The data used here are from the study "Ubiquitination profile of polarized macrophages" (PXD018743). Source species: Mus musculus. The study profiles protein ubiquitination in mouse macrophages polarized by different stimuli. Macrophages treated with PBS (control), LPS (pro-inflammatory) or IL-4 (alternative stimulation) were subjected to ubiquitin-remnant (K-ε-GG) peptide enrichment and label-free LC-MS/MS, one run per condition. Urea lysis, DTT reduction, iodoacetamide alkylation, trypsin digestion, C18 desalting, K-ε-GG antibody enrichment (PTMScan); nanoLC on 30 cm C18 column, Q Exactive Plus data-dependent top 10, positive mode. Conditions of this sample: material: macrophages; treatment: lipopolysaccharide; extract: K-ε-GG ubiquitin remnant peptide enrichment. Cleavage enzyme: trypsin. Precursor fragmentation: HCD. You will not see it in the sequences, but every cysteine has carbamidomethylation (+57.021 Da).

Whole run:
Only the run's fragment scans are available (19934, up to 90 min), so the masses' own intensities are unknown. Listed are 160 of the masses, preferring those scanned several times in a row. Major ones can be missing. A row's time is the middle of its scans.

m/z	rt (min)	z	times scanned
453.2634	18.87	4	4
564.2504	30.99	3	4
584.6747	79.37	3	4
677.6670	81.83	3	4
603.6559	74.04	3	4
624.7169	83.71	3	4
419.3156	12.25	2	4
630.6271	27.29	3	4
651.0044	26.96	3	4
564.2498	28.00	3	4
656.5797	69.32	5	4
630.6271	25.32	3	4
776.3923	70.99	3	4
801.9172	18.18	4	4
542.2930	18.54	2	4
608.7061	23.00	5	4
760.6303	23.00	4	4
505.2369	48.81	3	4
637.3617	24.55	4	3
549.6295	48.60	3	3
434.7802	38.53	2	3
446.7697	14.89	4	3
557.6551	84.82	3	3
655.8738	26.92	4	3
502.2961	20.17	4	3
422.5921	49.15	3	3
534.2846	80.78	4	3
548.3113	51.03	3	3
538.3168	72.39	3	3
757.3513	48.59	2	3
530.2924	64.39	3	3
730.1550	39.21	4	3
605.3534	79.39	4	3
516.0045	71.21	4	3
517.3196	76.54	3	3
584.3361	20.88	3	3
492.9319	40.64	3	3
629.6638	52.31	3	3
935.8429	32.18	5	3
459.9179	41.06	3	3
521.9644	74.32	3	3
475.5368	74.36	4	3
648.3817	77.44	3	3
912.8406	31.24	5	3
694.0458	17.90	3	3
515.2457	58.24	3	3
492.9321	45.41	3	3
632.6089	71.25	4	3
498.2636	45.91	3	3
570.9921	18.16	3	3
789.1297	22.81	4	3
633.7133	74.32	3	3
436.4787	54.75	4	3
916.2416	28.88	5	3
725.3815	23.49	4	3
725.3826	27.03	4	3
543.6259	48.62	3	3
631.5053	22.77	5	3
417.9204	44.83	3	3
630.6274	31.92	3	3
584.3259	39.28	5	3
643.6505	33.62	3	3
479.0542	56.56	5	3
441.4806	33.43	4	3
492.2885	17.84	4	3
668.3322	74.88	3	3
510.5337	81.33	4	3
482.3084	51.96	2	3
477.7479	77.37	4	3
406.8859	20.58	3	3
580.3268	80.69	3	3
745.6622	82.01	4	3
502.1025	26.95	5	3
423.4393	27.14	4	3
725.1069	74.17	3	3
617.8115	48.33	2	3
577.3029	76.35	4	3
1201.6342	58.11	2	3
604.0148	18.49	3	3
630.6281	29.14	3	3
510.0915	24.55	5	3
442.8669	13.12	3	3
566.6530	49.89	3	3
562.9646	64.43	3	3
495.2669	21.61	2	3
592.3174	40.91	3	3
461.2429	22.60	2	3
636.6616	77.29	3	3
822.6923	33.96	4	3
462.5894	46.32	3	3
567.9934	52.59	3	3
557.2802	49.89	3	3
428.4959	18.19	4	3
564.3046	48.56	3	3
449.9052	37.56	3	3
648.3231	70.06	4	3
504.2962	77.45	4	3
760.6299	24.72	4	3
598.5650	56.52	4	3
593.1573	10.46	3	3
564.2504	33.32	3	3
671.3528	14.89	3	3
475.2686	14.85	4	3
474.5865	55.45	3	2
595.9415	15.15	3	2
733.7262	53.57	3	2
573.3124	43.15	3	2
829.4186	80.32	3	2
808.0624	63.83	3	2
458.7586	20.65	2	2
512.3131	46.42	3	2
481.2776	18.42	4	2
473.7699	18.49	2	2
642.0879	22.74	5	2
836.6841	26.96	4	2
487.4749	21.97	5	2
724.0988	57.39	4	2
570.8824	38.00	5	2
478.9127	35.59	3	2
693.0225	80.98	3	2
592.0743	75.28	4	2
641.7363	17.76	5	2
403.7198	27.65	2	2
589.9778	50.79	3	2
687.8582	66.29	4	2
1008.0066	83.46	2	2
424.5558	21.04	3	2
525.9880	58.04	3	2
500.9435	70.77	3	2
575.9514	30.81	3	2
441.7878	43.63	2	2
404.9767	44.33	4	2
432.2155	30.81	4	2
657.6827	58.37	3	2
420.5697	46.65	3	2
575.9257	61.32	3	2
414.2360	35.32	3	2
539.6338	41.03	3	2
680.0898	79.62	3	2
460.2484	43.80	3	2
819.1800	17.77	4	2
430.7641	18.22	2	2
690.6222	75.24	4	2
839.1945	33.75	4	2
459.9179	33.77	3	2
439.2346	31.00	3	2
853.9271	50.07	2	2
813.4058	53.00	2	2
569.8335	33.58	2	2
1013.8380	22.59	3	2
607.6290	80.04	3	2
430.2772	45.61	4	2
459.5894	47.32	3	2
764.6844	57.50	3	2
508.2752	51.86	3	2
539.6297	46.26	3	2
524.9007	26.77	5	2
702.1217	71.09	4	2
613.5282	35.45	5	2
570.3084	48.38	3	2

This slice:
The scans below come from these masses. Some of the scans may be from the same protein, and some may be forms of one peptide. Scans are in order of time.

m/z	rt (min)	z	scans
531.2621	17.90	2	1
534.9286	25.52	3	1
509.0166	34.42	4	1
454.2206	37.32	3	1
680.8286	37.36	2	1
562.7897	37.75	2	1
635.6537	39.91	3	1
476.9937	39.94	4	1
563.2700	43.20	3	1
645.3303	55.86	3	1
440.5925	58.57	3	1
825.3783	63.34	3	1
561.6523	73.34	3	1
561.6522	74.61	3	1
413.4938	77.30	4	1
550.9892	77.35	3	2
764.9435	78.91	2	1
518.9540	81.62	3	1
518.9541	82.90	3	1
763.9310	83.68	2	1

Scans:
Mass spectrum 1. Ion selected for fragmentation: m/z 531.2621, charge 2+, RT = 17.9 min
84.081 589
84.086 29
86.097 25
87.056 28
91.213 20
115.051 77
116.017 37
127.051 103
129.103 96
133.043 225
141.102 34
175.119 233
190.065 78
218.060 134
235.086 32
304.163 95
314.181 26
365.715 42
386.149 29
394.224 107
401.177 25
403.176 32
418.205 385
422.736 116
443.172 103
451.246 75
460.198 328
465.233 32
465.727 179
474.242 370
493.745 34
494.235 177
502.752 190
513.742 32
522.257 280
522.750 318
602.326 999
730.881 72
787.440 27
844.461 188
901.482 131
Peak assignments:
175.119 → y1
304.163 → y2
418.205 → y3
602.326 → y5
844.461 → y6
422.736 → y6^2
901.482 → y7
451.246 → y7^2
218.060 → b2
460.198 → b3
401.177 → y3-17
443.172 → b3-17
133.043 → a1
190.065 → a2
522.257 → precursor-18^2
522.750 → precursor-17^2
314.181 → internal K[GG]A
86.097 → imm L/I
87.056 → imm N
Peptide matches:
#1 CGK[GG]ALNER (0.99)

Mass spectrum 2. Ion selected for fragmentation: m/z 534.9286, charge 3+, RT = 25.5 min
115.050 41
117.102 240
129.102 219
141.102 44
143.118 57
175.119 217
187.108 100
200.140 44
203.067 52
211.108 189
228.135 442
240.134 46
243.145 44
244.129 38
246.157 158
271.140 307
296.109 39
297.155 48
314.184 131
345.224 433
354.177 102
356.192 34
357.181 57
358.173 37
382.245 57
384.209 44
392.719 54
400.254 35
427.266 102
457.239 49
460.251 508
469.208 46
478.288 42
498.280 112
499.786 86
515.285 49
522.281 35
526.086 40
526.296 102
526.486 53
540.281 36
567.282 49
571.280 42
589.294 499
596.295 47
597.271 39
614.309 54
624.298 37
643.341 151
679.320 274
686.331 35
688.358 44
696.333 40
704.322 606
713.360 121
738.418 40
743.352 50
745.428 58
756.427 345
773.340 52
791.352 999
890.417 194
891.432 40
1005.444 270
Peak assignments:
175.119 → y1
246.157 → y2
345.224 → y3
460.251 → y4
589.294 → y5
704.322 → y6
791.352 → y7
890.417 → y8
1005.444 → y9
624.298 → y10^2
228.135 → b2
356.192 → b3
713.360 → b5
357.181 → b5^2
679.320 → b11^2
571.280 → y5-18
773.340 → y7-18
743.352 → y12-18^2
211.108 → b2-17
696.333 → b5-17
200.140 → a2
187.108 → internal VS
203.067 → internal SD
358.173 → internal K[GG]D
457.239 → internal K[GG]DV
Peptide matches:
#1 VQQK[GG]DVSDEDVAR (0.99)

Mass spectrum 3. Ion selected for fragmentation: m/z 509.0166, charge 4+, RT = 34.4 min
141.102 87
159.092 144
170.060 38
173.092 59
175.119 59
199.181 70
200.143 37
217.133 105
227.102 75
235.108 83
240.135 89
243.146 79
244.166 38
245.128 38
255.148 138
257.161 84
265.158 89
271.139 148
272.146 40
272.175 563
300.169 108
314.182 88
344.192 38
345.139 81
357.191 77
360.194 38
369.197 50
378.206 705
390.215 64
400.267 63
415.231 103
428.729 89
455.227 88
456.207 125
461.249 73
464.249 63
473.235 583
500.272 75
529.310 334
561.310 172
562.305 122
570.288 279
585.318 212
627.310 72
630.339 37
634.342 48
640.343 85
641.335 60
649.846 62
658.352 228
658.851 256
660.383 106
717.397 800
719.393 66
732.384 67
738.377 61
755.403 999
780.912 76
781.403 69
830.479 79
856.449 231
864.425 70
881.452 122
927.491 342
Peak assignments:
244.166 → y2
400.267 → y3
529.310 → y4
265.158 → y4^2
658.352 → y5
755.403 → y6
378.206 → y6^2
856.449 → y7
428.729 → y7^2
927.491 → y8
464.249 → y8^2
585.318 → y9^2
658.851 → y10^2
732.384 → y11^2
780.912 → y12^2
257.161 → b2
344.192 → b3
473.235 → b4
570.288 → b5
864.425 → b7
640.343 → y5-18
738.377 → y6-17
369.197 → y6-18^2
649.846 → y10-18^2
240.135 → b2-17
455.227 → b4-18
456.207 → b4-17
173.092 → internal AT
217.133 → internal PF-28
227.102 → internal EP
245.128 → internal PF
314.182 → internal K[GG]A
345.139 → internal QSE
390.215 → internal FK[GG]
415.231 → internal K[GG]AT
461.249 → internal FK[GG]A
Peptide matches:
#1 KQSEPFFK[GG]ATPEERPK (0.99)

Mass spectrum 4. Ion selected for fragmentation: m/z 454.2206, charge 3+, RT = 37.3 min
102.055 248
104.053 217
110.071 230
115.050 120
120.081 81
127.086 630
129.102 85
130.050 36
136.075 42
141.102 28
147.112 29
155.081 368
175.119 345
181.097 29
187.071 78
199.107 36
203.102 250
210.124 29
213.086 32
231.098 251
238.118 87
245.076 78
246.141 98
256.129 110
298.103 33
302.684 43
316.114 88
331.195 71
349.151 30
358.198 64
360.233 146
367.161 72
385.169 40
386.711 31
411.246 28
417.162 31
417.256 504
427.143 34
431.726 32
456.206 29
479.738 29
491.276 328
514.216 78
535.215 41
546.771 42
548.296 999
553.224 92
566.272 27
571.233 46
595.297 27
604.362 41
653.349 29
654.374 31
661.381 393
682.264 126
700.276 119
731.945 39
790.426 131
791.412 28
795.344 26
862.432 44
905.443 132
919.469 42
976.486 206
Peak assignments:
175.119 → y1
417.256 → y2
548.296 → y3
661.381 → y4
331.195 → y4^2
790.426 → y5
905.443 → y6
976.486 → y7
155.081 → b2
256.129 → b3
385.169 → b4
456.206 → b5
571.233 → b6
700.276 → b7
386.711 → y5-18^2
479.738 → y7-18^2
238.118 → b3-18
367.161 → b4-18
553.224 → b6-18
682.264 → b7-18
795.344 → b8-18
127.086 → a2
181.097 → internal PT-18
187.071 → internal AD
199.107 → internal PT
203.102 → internal TE-28
213.086 → internal TE-18
231.098 → internal TE
245.076 → internal DE
298.103 → internal EAD-18
316.114 → internal EAD
417.162 → internal TEAD
514.216 → internal PTEAD
102.055 → imm E
104.053 → imm M
Peptide matches:
#1 GPTEADELMK[GG]R (0.99)

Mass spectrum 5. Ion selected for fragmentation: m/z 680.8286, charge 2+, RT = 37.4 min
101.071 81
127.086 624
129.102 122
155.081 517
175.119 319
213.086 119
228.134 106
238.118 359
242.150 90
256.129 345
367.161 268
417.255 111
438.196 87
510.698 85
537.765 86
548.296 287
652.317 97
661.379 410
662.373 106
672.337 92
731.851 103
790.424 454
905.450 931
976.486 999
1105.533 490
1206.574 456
Same neutral mass as scan 4, at another charge and at about the same time. The peaks in common include that scan's b3, y1, y2, y3, y4, y5, y6 and y7.
Peak assignments:
175.119 → y1
417.255 → y2
548.296 → y3
661.379 → y4
790.424 → y5
905.450 → y6
976.486 → y7
1105.533 → y8
1206.574 → y9
652.317 → y10^2
155.081 → b2
256.129 → b3
238.118 → b3-18
367.161 → b4-18
438.196 → b5-18
127.086 → a2
228.134 → a3
Peptide matches:
#1 GPTEADELMK[GG]R (0.99)

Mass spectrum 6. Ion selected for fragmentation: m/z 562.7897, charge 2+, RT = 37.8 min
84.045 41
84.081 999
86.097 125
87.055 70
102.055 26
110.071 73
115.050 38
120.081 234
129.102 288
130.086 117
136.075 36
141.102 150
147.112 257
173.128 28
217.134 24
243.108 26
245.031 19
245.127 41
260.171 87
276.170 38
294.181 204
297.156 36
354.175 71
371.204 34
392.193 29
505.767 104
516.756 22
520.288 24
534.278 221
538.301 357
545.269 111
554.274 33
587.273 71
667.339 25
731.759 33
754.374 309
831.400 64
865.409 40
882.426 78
Peak assignments:
147.112 → y1
294.181 → y2
538.301 → y4
667.339 → y5
754.374 → y6
882.426 → y7
371.204 → b2
587.273 → b4
831.400 → b6
129.102 → y1-18
130.086 → y1-17
276.170 → y2-18
520.288 → y4-18
865.409 → y7-17
354.175 → b2-17
554.274 → precursor-17^2
217.134 → internal PF-28
245.127 → internal PF
392.193 → internal PFF
84.045 → imm E-18
84.081 → imm K-17
102.055 → imm E
120.081 → imm F
Peptide matches:
#1 K[GG]QSEPFFK (0.99)

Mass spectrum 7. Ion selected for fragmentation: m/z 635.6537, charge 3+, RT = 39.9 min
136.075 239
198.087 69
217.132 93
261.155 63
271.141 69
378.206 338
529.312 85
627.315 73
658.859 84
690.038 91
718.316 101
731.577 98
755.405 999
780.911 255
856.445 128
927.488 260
Against scan 3, this peptide measures about 128.10 Da lighter. The peaks in common include scan 3's y4, y6, y6^2, y7, y8 and y12^2.
Peak assignments:
529.312 → y4
755.405 → y6
378.206 → y6^2
856.445 → y7
927.488 → y8
780.911 → y12^2
198.087 → b2-18
718.316 → b6-18
Peptide matches:
#1 QSEPFFK[GG]ATPEERPK (0.90)

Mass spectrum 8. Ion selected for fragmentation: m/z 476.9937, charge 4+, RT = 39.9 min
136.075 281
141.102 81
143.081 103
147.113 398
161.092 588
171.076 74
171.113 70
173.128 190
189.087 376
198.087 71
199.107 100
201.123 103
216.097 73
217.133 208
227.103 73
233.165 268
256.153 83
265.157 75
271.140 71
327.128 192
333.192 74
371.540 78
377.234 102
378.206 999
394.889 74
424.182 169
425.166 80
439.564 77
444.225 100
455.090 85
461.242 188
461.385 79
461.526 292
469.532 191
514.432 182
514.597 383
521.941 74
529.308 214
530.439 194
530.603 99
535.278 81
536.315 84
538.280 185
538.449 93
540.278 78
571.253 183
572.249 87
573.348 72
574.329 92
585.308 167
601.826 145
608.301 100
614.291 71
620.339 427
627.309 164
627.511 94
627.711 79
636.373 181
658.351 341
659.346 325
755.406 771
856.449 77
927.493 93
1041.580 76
The same neutral mass as scan 7, in a different charge state and at about the same time. Shared peaks include that scan's y4, y6, y6^2, y7 and y8.
Peak assignments:
147.113 → y1
529.308 → y4
265.157 → y4^2
658.351 → y5
755.406 → y6
378.206 → y6^2
856.449 → y7
927.493 → y8
585.308 → y9^2
439.564 → y10^3
216.097 → b2
256.153 → y4-18^2
198.087 → b2-18
327.128 → b3-18
424.182 → b4-18
425.166 → b4-17
571.253 → b5-18
Peptide matches:
#1 QSEPFFK[GG]ATPEERPK (0.99)

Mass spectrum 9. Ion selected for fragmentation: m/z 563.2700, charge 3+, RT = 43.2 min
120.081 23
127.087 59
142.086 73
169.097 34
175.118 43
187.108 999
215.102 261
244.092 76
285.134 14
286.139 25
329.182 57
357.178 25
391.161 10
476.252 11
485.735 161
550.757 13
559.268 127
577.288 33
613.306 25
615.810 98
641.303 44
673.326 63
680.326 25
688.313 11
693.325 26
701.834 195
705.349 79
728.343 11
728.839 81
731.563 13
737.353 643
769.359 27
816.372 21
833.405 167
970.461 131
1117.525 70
Peak assignments:
175.118 → y1
577.288 → y3
705.349 → y4
833.405 → y5
970.461 → y6
485.735 → y6^2
1117.525 → y7
559.268 → y7^2
615.810 → y8^2
673.326 → y9^2
701.834 → y10^2
737.353 → y11^2
215.102 → b2
286.139 → b3
688.313 → y4-17
816.372 → y5-17
550.757 → y7-17^2
693.325 → y10-17^2
728.343 → y11-18^2
728.839 → y11-17^2
187.108 → a2
244.092 → internal AGD
285.134 → internal FH
357.178 → internal AGDI
120.081 → imm F
Peptide matches:
#1 DVAGDIFHQQCK[GG]R (0.99)

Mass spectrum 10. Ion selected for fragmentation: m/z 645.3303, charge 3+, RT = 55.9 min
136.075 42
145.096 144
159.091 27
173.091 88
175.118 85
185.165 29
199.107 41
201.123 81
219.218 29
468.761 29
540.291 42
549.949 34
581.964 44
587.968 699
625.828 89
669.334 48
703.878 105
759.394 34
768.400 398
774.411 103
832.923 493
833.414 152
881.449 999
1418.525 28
Peak assignments:
175.118 → y1
540.291 → y4
669.334 → y5
625.828 → y9^2
703.878 → y10^2
768.400 → y11^2
832.923 → y12^2
881.449 → y13^2
587.968 → y13^3
173.091 → b2
759.394 → y11-18^2
145.096 → a2
199.107 → internal TP
Peptide matches:
#1 ATPEERPK[GG]LEEFFAR (0.99)

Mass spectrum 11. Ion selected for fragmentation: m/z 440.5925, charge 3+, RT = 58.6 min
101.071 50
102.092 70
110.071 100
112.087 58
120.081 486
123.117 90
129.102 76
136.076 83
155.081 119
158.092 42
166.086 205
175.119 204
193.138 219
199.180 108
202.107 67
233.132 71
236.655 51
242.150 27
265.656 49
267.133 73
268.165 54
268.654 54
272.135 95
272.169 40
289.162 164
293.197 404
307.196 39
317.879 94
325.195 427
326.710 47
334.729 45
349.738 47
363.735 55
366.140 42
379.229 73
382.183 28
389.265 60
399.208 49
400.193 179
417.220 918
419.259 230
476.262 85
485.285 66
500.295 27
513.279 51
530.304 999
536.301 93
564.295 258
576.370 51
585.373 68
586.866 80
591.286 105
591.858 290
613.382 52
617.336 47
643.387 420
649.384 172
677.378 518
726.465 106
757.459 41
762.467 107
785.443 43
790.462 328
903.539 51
Peak assignments:
175.119 → y1
289.162 → y2
530.304 → y4
265.656 → y4^2
643.387 → y5
586.866 → y9^2
564.295 → b4
677.378 → b5
790.462 → b6
903.539 → b7
158.092 → y1-17
272.135 → y2-17
399.208 → y3-18
400.193 → y3-17
513.279 → y4-17
500.295 → b4-64
613.382 → b5-64
726.465 → b6-64
233.132 → a2
536.301 → a4
649.384 → a5
762.467 → a6
419.259 → precursor-64^3
242.150 → internal IQ
101.071 → imm Q
112.087 → imm R-17
120.081 → imm F
Peptide matches:
#1 M[Oxidation]IRFILIQNR (0.99)

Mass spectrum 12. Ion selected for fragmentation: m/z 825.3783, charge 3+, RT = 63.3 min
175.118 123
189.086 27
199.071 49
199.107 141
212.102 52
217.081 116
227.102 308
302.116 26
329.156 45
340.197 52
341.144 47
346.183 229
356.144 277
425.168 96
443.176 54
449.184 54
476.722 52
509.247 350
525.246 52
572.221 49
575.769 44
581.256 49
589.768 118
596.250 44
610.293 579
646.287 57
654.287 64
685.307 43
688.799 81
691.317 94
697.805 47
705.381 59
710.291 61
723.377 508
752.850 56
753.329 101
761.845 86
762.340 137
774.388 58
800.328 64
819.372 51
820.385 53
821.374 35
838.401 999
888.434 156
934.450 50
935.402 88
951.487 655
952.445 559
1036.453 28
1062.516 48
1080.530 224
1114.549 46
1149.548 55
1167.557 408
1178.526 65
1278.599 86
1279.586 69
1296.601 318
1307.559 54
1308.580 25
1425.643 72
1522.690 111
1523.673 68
Peak assignments:
175.118 → y1
346.183 → y3
509.247 → y4
610.293 → y5
723.377 → y6
951.487 → y8
1080.530 → y9
1167.557 → y10
1296.601 → y11
1425.643 → y12
1522.690 → y13
761.845 → y13^2
340.197 → b2
691.317 → b5
838.401 → b6
952.445 → b7
476.722 → b7^2
525.246 → b8^2
1178.526 → b9
589.768 → b9^2
1307.559 → b10
654.287 → b10^2
697.805 → b11^2
329.156 → y3-17
934.450 → y8-17
1062.516 → y9-18
1149.548 → y10-18
575.769 → y10-17^2
1278.599 → y11-18
1279.586 → y11-17
752.850 → y13-18^2
774.388 → b6-64
820.385 → b6-18
821.374 → b6-17
888.434 → b7-64
935.402 → b7-17
581.256 → b9-17^2
688.799 → b11-18^2
753.329 → b12-18^2
819.372 → precursor-18^3
189.086 → internal ES-28
199.071 → internal ES-18
199.107 → internal PE-28
212.102 → internal NP
217.081 → internal ES
227.102 → internal PE
302.116 → internal PGM[Oxidation]
341.144 → internal NPE
356.144 → internal PEE
443.176 → internal PEES
449.184 → internal PGM[Oxidation]F
572.221 → internal PEESE
596.250 → internal PGM[Oxidation]FF
685.307 → internal PEESEL
710.291 → internal PGM[Oxidation]FFN
762.340 → y13^2+i
Peptide matches:
#1 K[GG]PGM[Oxidation]FFNPEESELDLTYGNR (0.99)

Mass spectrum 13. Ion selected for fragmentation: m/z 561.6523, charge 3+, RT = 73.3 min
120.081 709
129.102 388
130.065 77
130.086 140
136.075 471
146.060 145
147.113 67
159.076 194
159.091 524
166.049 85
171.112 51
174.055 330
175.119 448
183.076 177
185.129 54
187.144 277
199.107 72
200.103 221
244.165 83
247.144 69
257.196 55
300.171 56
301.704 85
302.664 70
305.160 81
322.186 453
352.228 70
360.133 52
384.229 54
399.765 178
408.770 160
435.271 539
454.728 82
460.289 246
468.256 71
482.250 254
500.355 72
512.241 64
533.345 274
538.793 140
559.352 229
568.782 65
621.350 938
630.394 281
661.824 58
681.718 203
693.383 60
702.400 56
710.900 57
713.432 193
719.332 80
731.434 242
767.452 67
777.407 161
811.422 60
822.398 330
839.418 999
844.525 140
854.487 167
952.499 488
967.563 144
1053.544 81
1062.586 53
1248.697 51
Peak assignments:
175.119 → y1
322.186 → y2
435.271 → y3
621.350 → y4
839.418 → y5
952.499 → y6
1053.544 → y7
257.196 → b2
129.102 → b2^2
533.345 → b4
630.394 → b5
731.434 → b6
844.525 → b7
1062.586 → b8
305.160 → y2-17
302.664 → y4-17^2
822.398 → y5-17
713.432 → b6-18
171.112 → internal PT-28
199.107 → internal PT
300.171 → internal WL
120.081 → imm F
136.075 → imm Y
159.091 → imm W
Peptide matches:
#1 KKIYPTIW[Dioxidation]WLFR (0.90)

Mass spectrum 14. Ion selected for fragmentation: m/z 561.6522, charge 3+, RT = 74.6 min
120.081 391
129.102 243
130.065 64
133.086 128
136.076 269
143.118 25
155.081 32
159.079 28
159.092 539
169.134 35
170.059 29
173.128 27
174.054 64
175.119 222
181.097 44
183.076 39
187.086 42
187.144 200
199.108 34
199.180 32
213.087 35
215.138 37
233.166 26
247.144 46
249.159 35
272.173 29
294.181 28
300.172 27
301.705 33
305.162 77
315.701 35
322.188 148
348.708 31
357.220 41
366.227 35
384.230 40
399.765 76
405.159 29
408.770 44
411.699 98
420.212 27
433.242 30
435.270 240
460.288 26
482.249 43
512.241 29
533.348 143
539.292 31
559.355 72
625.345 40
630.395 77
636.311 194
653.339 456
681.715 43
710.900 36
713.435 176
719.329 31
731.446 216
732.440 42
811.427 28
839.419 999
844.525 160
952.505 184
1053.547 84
Same precursor as scan 13. A modification may sit on another residue here, which would move the fragments between the two sites. Shared peaks include that scan's b6, b7, y1, y2, y3, y5, y6 and y7.
Peak assignments:
175.119 → y1
322.188 → y2
435.270 → y3
653.339 → y4
839.419 → y5
420.212 → y5^2
952.505 → y6
1053.547 → y7
129.102 → b2^2
533.348 → b4
630.395 → b5
315.701 → b5^2
731.446 → b6
366.227 → b6^2
844.525 → b7
305.162 → y2-17
636.311 → y4-17
411.699 → y5-17^2
713.435 → b6-18
357.220 → b6-18^2
181.097 → internal PT-18
187.144 → internal TI-28
199.108 → internal PT
215.138 → internal TI
272.173 → internal IW-28
300.172 → internal IW
120.081 → imm F
136.076 → imm Y
159.092 → imm W
Peptide matches:
#1 KKIYPTIWW[Dioxidation]LFR (0.90)

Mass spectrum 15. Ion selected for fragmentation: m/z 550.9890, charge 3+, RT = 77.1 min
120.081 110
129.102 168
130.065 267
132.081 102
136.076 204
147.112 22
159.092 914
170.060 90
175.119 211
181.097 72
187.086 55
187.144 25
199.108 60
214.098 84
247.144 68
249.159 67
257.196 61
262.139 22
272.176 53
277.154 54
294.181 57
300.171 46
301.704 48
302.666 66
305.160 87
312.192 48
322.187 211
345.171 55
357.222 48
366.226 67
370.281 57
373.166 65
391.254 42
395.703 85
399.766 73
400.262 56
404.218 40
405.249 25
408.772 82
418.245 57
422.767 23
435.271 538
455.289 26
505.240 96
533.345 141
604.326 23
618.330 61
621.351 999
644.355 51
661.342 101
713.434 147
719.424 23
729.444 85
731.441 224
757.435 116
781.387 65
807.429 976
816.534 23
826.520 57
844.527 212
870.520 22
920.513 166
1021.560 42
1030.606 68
Compared with scan 14, this peptide measures about 31.99 Da lighter. The peaks in common include scan 14's b2^2, b4, b6, b6^2, b7, y1, y2 and y3. Moved by the same mass, divided by the ion's charge: scan 14's y4 to 621.351, y5 to 807.429, y5^2 to 404.218, y6 to 920.513, y7 to 1021.560.
Peak assignments:
175.119 → y1
322.187 → y2
435.271 → y3
621.351 → y4
807.429 → y5
404.218 → y5^2
920.513 → y6
1021.560 → y7
257.196 → b2
129.102 → b2^2
370.281 → b3
533.345 → b4
731.441 → b6
366.226 → b6^2
844.527 → b7
422.767 → b7^2
1030.606 → b8
305.160 → y2-17
418.245 → y3-17
604.326 → y4-17
302.666 → y4-17^2
395.703 → y5-17^2
713.434 → b6-18
357.222 → b6-18^2
826.520 → b7-18
816.534 → a7
181.097 → internal PT-18
199.108 → internal PT
249.159 → internal IY-28
272.176 → internal IW-28
277.154 → internal IY
294.181 → internal PTI-18
300.171 → internal IW
312.192 → internal PTI
345.171 → internal WW-28
373.166 → internal WW
405.249 → internal KIY
120.081 → imm F
136.076 → imm Y
159.092 → imm W
Peptide matches:
#1 KKIYPTIWWLFR (0.99)

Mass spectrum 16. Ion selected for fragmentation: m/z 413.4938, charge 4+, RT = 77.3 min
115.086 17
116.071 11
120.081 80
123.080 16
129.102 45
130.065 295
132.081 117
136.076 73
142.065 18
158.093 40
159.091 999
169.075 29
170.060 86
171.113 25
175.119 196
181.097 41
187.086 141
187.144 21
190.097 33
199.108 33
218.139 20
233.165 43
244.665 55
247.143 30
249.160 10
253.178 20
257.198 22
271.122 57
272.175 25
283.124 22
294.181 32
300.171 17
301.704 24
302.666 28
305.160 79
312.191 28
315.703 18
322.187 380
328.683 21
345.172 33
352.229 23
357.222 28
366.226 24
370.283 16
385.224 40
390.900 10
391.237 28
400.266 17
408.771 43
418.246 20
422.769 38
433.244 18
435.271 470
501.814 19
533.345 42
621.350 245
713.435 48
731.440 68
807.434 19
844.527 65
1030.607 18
The same neutral mass as scan 15, at another charge and at about the same time. Shared peaks include scan 15's b7, b7^2, b8, y1, y2, y3, y4 and y5.
Peak assignments:
175.119 → y1
322.187 → y2
435.271 → y3
218.139 → y3^2
621.350 → y4
807.434 → y5
257.198 → b2
129.102 → b2^2
370.283 → b3
533.345 → b4
315.703 → b5^2
731.440 → b6
366.226 → b6^2
844.527 → b7
422.769 → b7^2
1030.607 → b8
158.093 → y1-17
305.160 → y2-17
418.246 → y3-17
302.666 → y4-17^2
713.435 → b6-18
357.222 → b6-18^2
171.113 → internal PT-28
181.097 → internal PT-18
199.108 → internal PT
272.175 → internal IW-28
294.181 → internal PTI-18
300.171 → internal IW
312.191 → internal PTI
120.081 → imm F
136.076 → imm Y
159.091 → imm W
Peptide matches:
#1 KKIYPTIWWLFR (0.99)

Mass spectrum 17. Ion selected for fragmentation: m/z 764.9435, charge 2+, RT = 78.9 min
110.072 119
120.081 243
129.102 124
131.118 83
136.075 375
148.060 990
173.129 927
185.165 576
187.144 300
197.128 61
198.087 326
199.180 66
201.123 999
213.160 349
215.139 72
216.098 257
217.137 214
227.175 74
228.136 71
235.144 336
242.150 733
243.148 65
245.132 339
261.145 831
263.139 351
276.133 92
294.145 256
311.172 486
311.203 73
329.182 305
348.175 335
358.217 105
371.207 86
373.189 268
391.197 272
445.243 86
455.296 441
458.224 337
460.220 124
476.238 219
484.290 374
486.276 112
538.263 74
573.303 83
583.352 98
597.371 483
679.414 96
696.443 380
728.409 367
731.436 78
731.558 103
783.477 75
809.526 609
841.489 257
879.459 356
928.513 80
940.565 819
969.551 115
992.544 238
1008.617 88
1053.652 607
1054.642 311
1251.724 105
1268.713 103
Peak assignments:
148.060 → y1
261.145 → y2
348.175 → y3
476.238 → y4
213.160 → b2
455.296 → b3
583.352 → b4
696.443 → b5
809.526 → b6
940.565 → b7
1053.652 → b8
458.224 → y4-18
928.513 → y8-18
679.414 → b5-17
1251.724 → b10-17
185.165 → a2
311.172 → internal LQS-18
329.182 → internal LQS
358.217 → internal LLM
373.189 → internal MLQ
460.220 → internal MLQS
484.290 → internal LK[GG]Q
486.276 → internal QLLM
597.371 → internal LK[GG]QL
Peptide matches:
#1 VLK[GG]QLLMLQSLE (0.99)

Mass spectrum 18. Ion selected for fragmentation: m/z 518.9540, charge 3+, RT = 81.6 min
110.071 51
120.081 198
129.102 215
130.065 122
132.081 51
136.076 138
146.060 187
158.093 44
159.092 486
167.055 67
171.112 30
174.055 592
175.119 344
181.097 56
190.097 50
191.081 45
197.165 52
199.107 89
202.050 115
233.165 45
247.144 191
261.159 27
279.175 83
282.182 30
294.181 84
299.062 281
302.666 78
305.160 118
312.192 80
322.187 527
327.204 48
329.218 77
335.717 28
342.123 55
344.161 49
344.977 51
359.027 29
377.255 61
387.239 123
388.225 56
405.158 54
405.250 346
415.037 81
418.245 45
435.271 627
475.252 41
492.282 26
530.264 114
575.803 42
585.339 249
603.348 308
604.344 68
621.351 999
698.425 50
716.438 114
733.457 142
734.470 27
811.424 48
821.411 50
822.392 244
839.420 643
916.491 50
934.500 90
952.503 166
Against scan 14, the neutral mass is about 128.09 Da lighter. The peaks in common include scan 14's y1, y2, y3, y5 and y6. Shifted by that mass: that scan's b4 to 405.250 (b3 here), b6 to 603.348 (b5 here), b7 to 716.438 (b6 here).
Peak assignments:
175.119 → y1
322.187 → y2
435.271 → y3
621.351 → y4
839.420 → y5
952.503 → y6
575.803 → y8^2
405.250 → b3
603.348 → b5
716.438 → b6
934.500 → b7
158.093 → y1-17
305.160 → y2-17
418.245 → y3-17
302.666 → y4-17^2
822.392 → y5-17
387.239 → b3-18
388.225 → b3-17
585.339 → b5-18
698.425 → b6-18
916.491 → b7-18
377.255 → a3
171.112 → internal PT-28
181.097 → internal PT-18
199.107 → internal PT
233.165 → internal LF-28
261.159 → internal LF
294.181 → internal PTI-18
312.192 → internal PTI
405.158 → internal W[Dioxidation]W
475.252 → internal IYPT
530.264 → internal PTIW[Dioxidation]
120.081 → imm F
136.076 → imm Y
159.092 → imm W
Peptide matches:
#1 KIYPTIW[Dioxidation]WLFR (0.90)

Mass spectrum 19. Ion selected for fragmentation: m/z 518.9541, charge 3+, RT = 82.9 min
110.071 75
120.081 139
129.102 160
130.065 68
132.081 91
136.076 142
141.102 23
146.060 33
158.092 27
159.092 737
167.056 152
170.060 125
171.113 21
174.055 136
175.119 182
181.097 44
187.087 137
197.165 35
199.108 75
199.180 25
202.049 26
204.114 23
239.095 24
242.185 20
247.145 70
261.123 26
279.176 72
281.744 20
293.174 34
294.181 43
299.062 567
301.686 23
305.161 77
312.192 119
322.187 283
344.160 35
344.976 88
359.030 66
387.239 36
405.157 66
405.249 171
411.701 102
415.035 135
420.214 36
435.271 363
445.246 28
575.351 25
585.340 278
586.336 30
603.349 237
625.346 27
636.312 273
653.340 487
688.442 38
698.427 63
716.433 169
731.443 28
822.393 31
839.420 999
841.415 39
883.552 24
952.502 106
The same precursor as scan 18. A modification may sit on another residue here, which would move the fragments between the two sites. The peaks in common include that scan's b3, b5, b6, y1, y2, y3, y5 and y6.
Peak assignments:
175.119 → y1
322.187 → y2
435.271 → y3
653.340 → y4
839.420 → y5
420.214 → y5^2
952.502 → y6
242.185 → b2
405.249 → b3
603.349 → b5
716.433 → b6
158.092 → y1-17
305.161 → y2-17
636.312 → y4-17
822.393 → y5-17
411.701 → y5-17^2
387.239 → b3-18
585.340 → b5-18
293.174 → b5-18^2
698.427 → b6-18
575.351 → a5
688.442 → a6
171.113 → internal PT-28
181.097 → internal PT-18
199.108 → internal PT
261.123 → internal YP
294.181 → internal PTI-18
312.192 → internal PTI
405.157 → internal WW[Dioxidation]
120.081 → imm F
136.076 → imm Y
159.092 → imm W
Peptide matches:
#1 KIYPTIWW[Dioxidation]LFR (0.90)

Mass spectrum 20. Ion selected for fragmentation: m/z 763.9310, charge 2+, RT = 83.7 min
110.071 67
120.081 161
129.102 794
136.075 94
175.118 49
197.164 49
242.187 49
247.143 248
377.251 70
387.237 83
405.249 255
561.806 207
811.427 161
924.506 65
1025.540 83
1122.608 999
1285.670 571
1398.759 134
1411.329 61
Peak assignments:
175.118 → y1
811.427 → y5
924.506 → y6
1025.540 → y7
1122.608 → y8
561.806 → y8^2
1285.670 → y9
1398.759 → y10
242.187 → b2
405.249 → b3
387.237 → b3-18
377.251 → a3
120.081 → imm F
136.075 → imm Y
Peptide matches:
#1 KIYPTIW[Trp->Kynurenin]WLFR (0.45)
#2 KIYPTIWW[Trp->Kynurenin]LFR (0.45)

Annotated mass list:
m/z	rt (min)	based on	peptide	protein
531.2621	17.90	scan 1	CGK[GG]ALNER	G6pdx (or a close relative)
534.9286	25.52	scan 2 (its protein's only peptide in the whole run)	VQQK[GG]DVSDEDVAR	Vps16 (rests on one peptide)
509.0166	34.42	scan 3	KQSEPFFK[GG]ATPEERPK	G6pdx (or a close relative)
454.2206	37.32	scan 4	GPTEADELMK[GG]R	G6pdx
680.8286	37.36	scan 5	GPTEADELMK[GG]R	G6pdx
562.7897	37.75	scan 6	K[GG]QSEPFFK	G6pdx (or a close relative)
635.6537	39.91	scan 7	QSEPFFK[GG]ATPEERPK	G6pdx (or a close relative)
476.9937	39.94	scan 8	QSEPFFK[GG]ATPEERPK	G6pdx (or a close relative)
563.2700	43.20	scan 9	DVAGDIFHQQCK[GG]R	G6pdx
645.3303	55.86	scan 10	ATPEERPK[GG]LEEFFAR	G6pdx
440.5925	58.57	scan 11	M[Oxidation]IRFILIQNR	Ap2s1
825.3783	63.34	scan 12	K[GG]PGM[Oxidation]FFNPEESELDLTYGNR	G6pdx
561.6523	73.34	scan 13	KKIYPTIW[Dioxidation]WLFR	G6pdx (or a close relative)
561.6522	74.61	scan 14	KKIYPTIWW[Dioxidation]LFR	G6pdx (or a close relative)
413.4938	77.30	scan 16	KKIYPTIWWLFR	G6pdx (or a close relative)
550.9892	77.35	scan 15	KKIYPTIWWLFR	G6pdx (or a close relative)
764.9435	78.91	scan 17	VLK[GG]QLLMLQSLE	Ap2s1
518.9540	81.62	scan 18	KIYPTIW[Dioxidation]WLFR	G6pdx (or a close relative)
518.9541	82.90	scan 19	KIYPTIWW[Dioxidation]LFR	G6pdx (or a close relative)
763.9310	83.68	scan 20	KIYPTIW[Trp->Kynurenin]WLFR (site uncertain)	G6pdx (or a close relative)

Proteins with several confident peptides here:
- Scans 1, 3, 4, 5, 6, 7, 8, 9, 10, 12, 13, 14, 15, 16, 18, 19 and 20: 10 peptides of Glucose-6-phosphate 1-dehydrogenase X (G6pdx, Q00612). These scans cover residues 46-57, 82-104, 358-365, 375-387, 408-427 and 488-498 of its 515 residues. 6 of the peptides could also come from a close relative.
- Scans 11 and 17: 2 peptides of AP-2 complex subunit sigma (Ap2s1, P62743). These scans cover residues 1-10 and 131-142 of its 142 residues.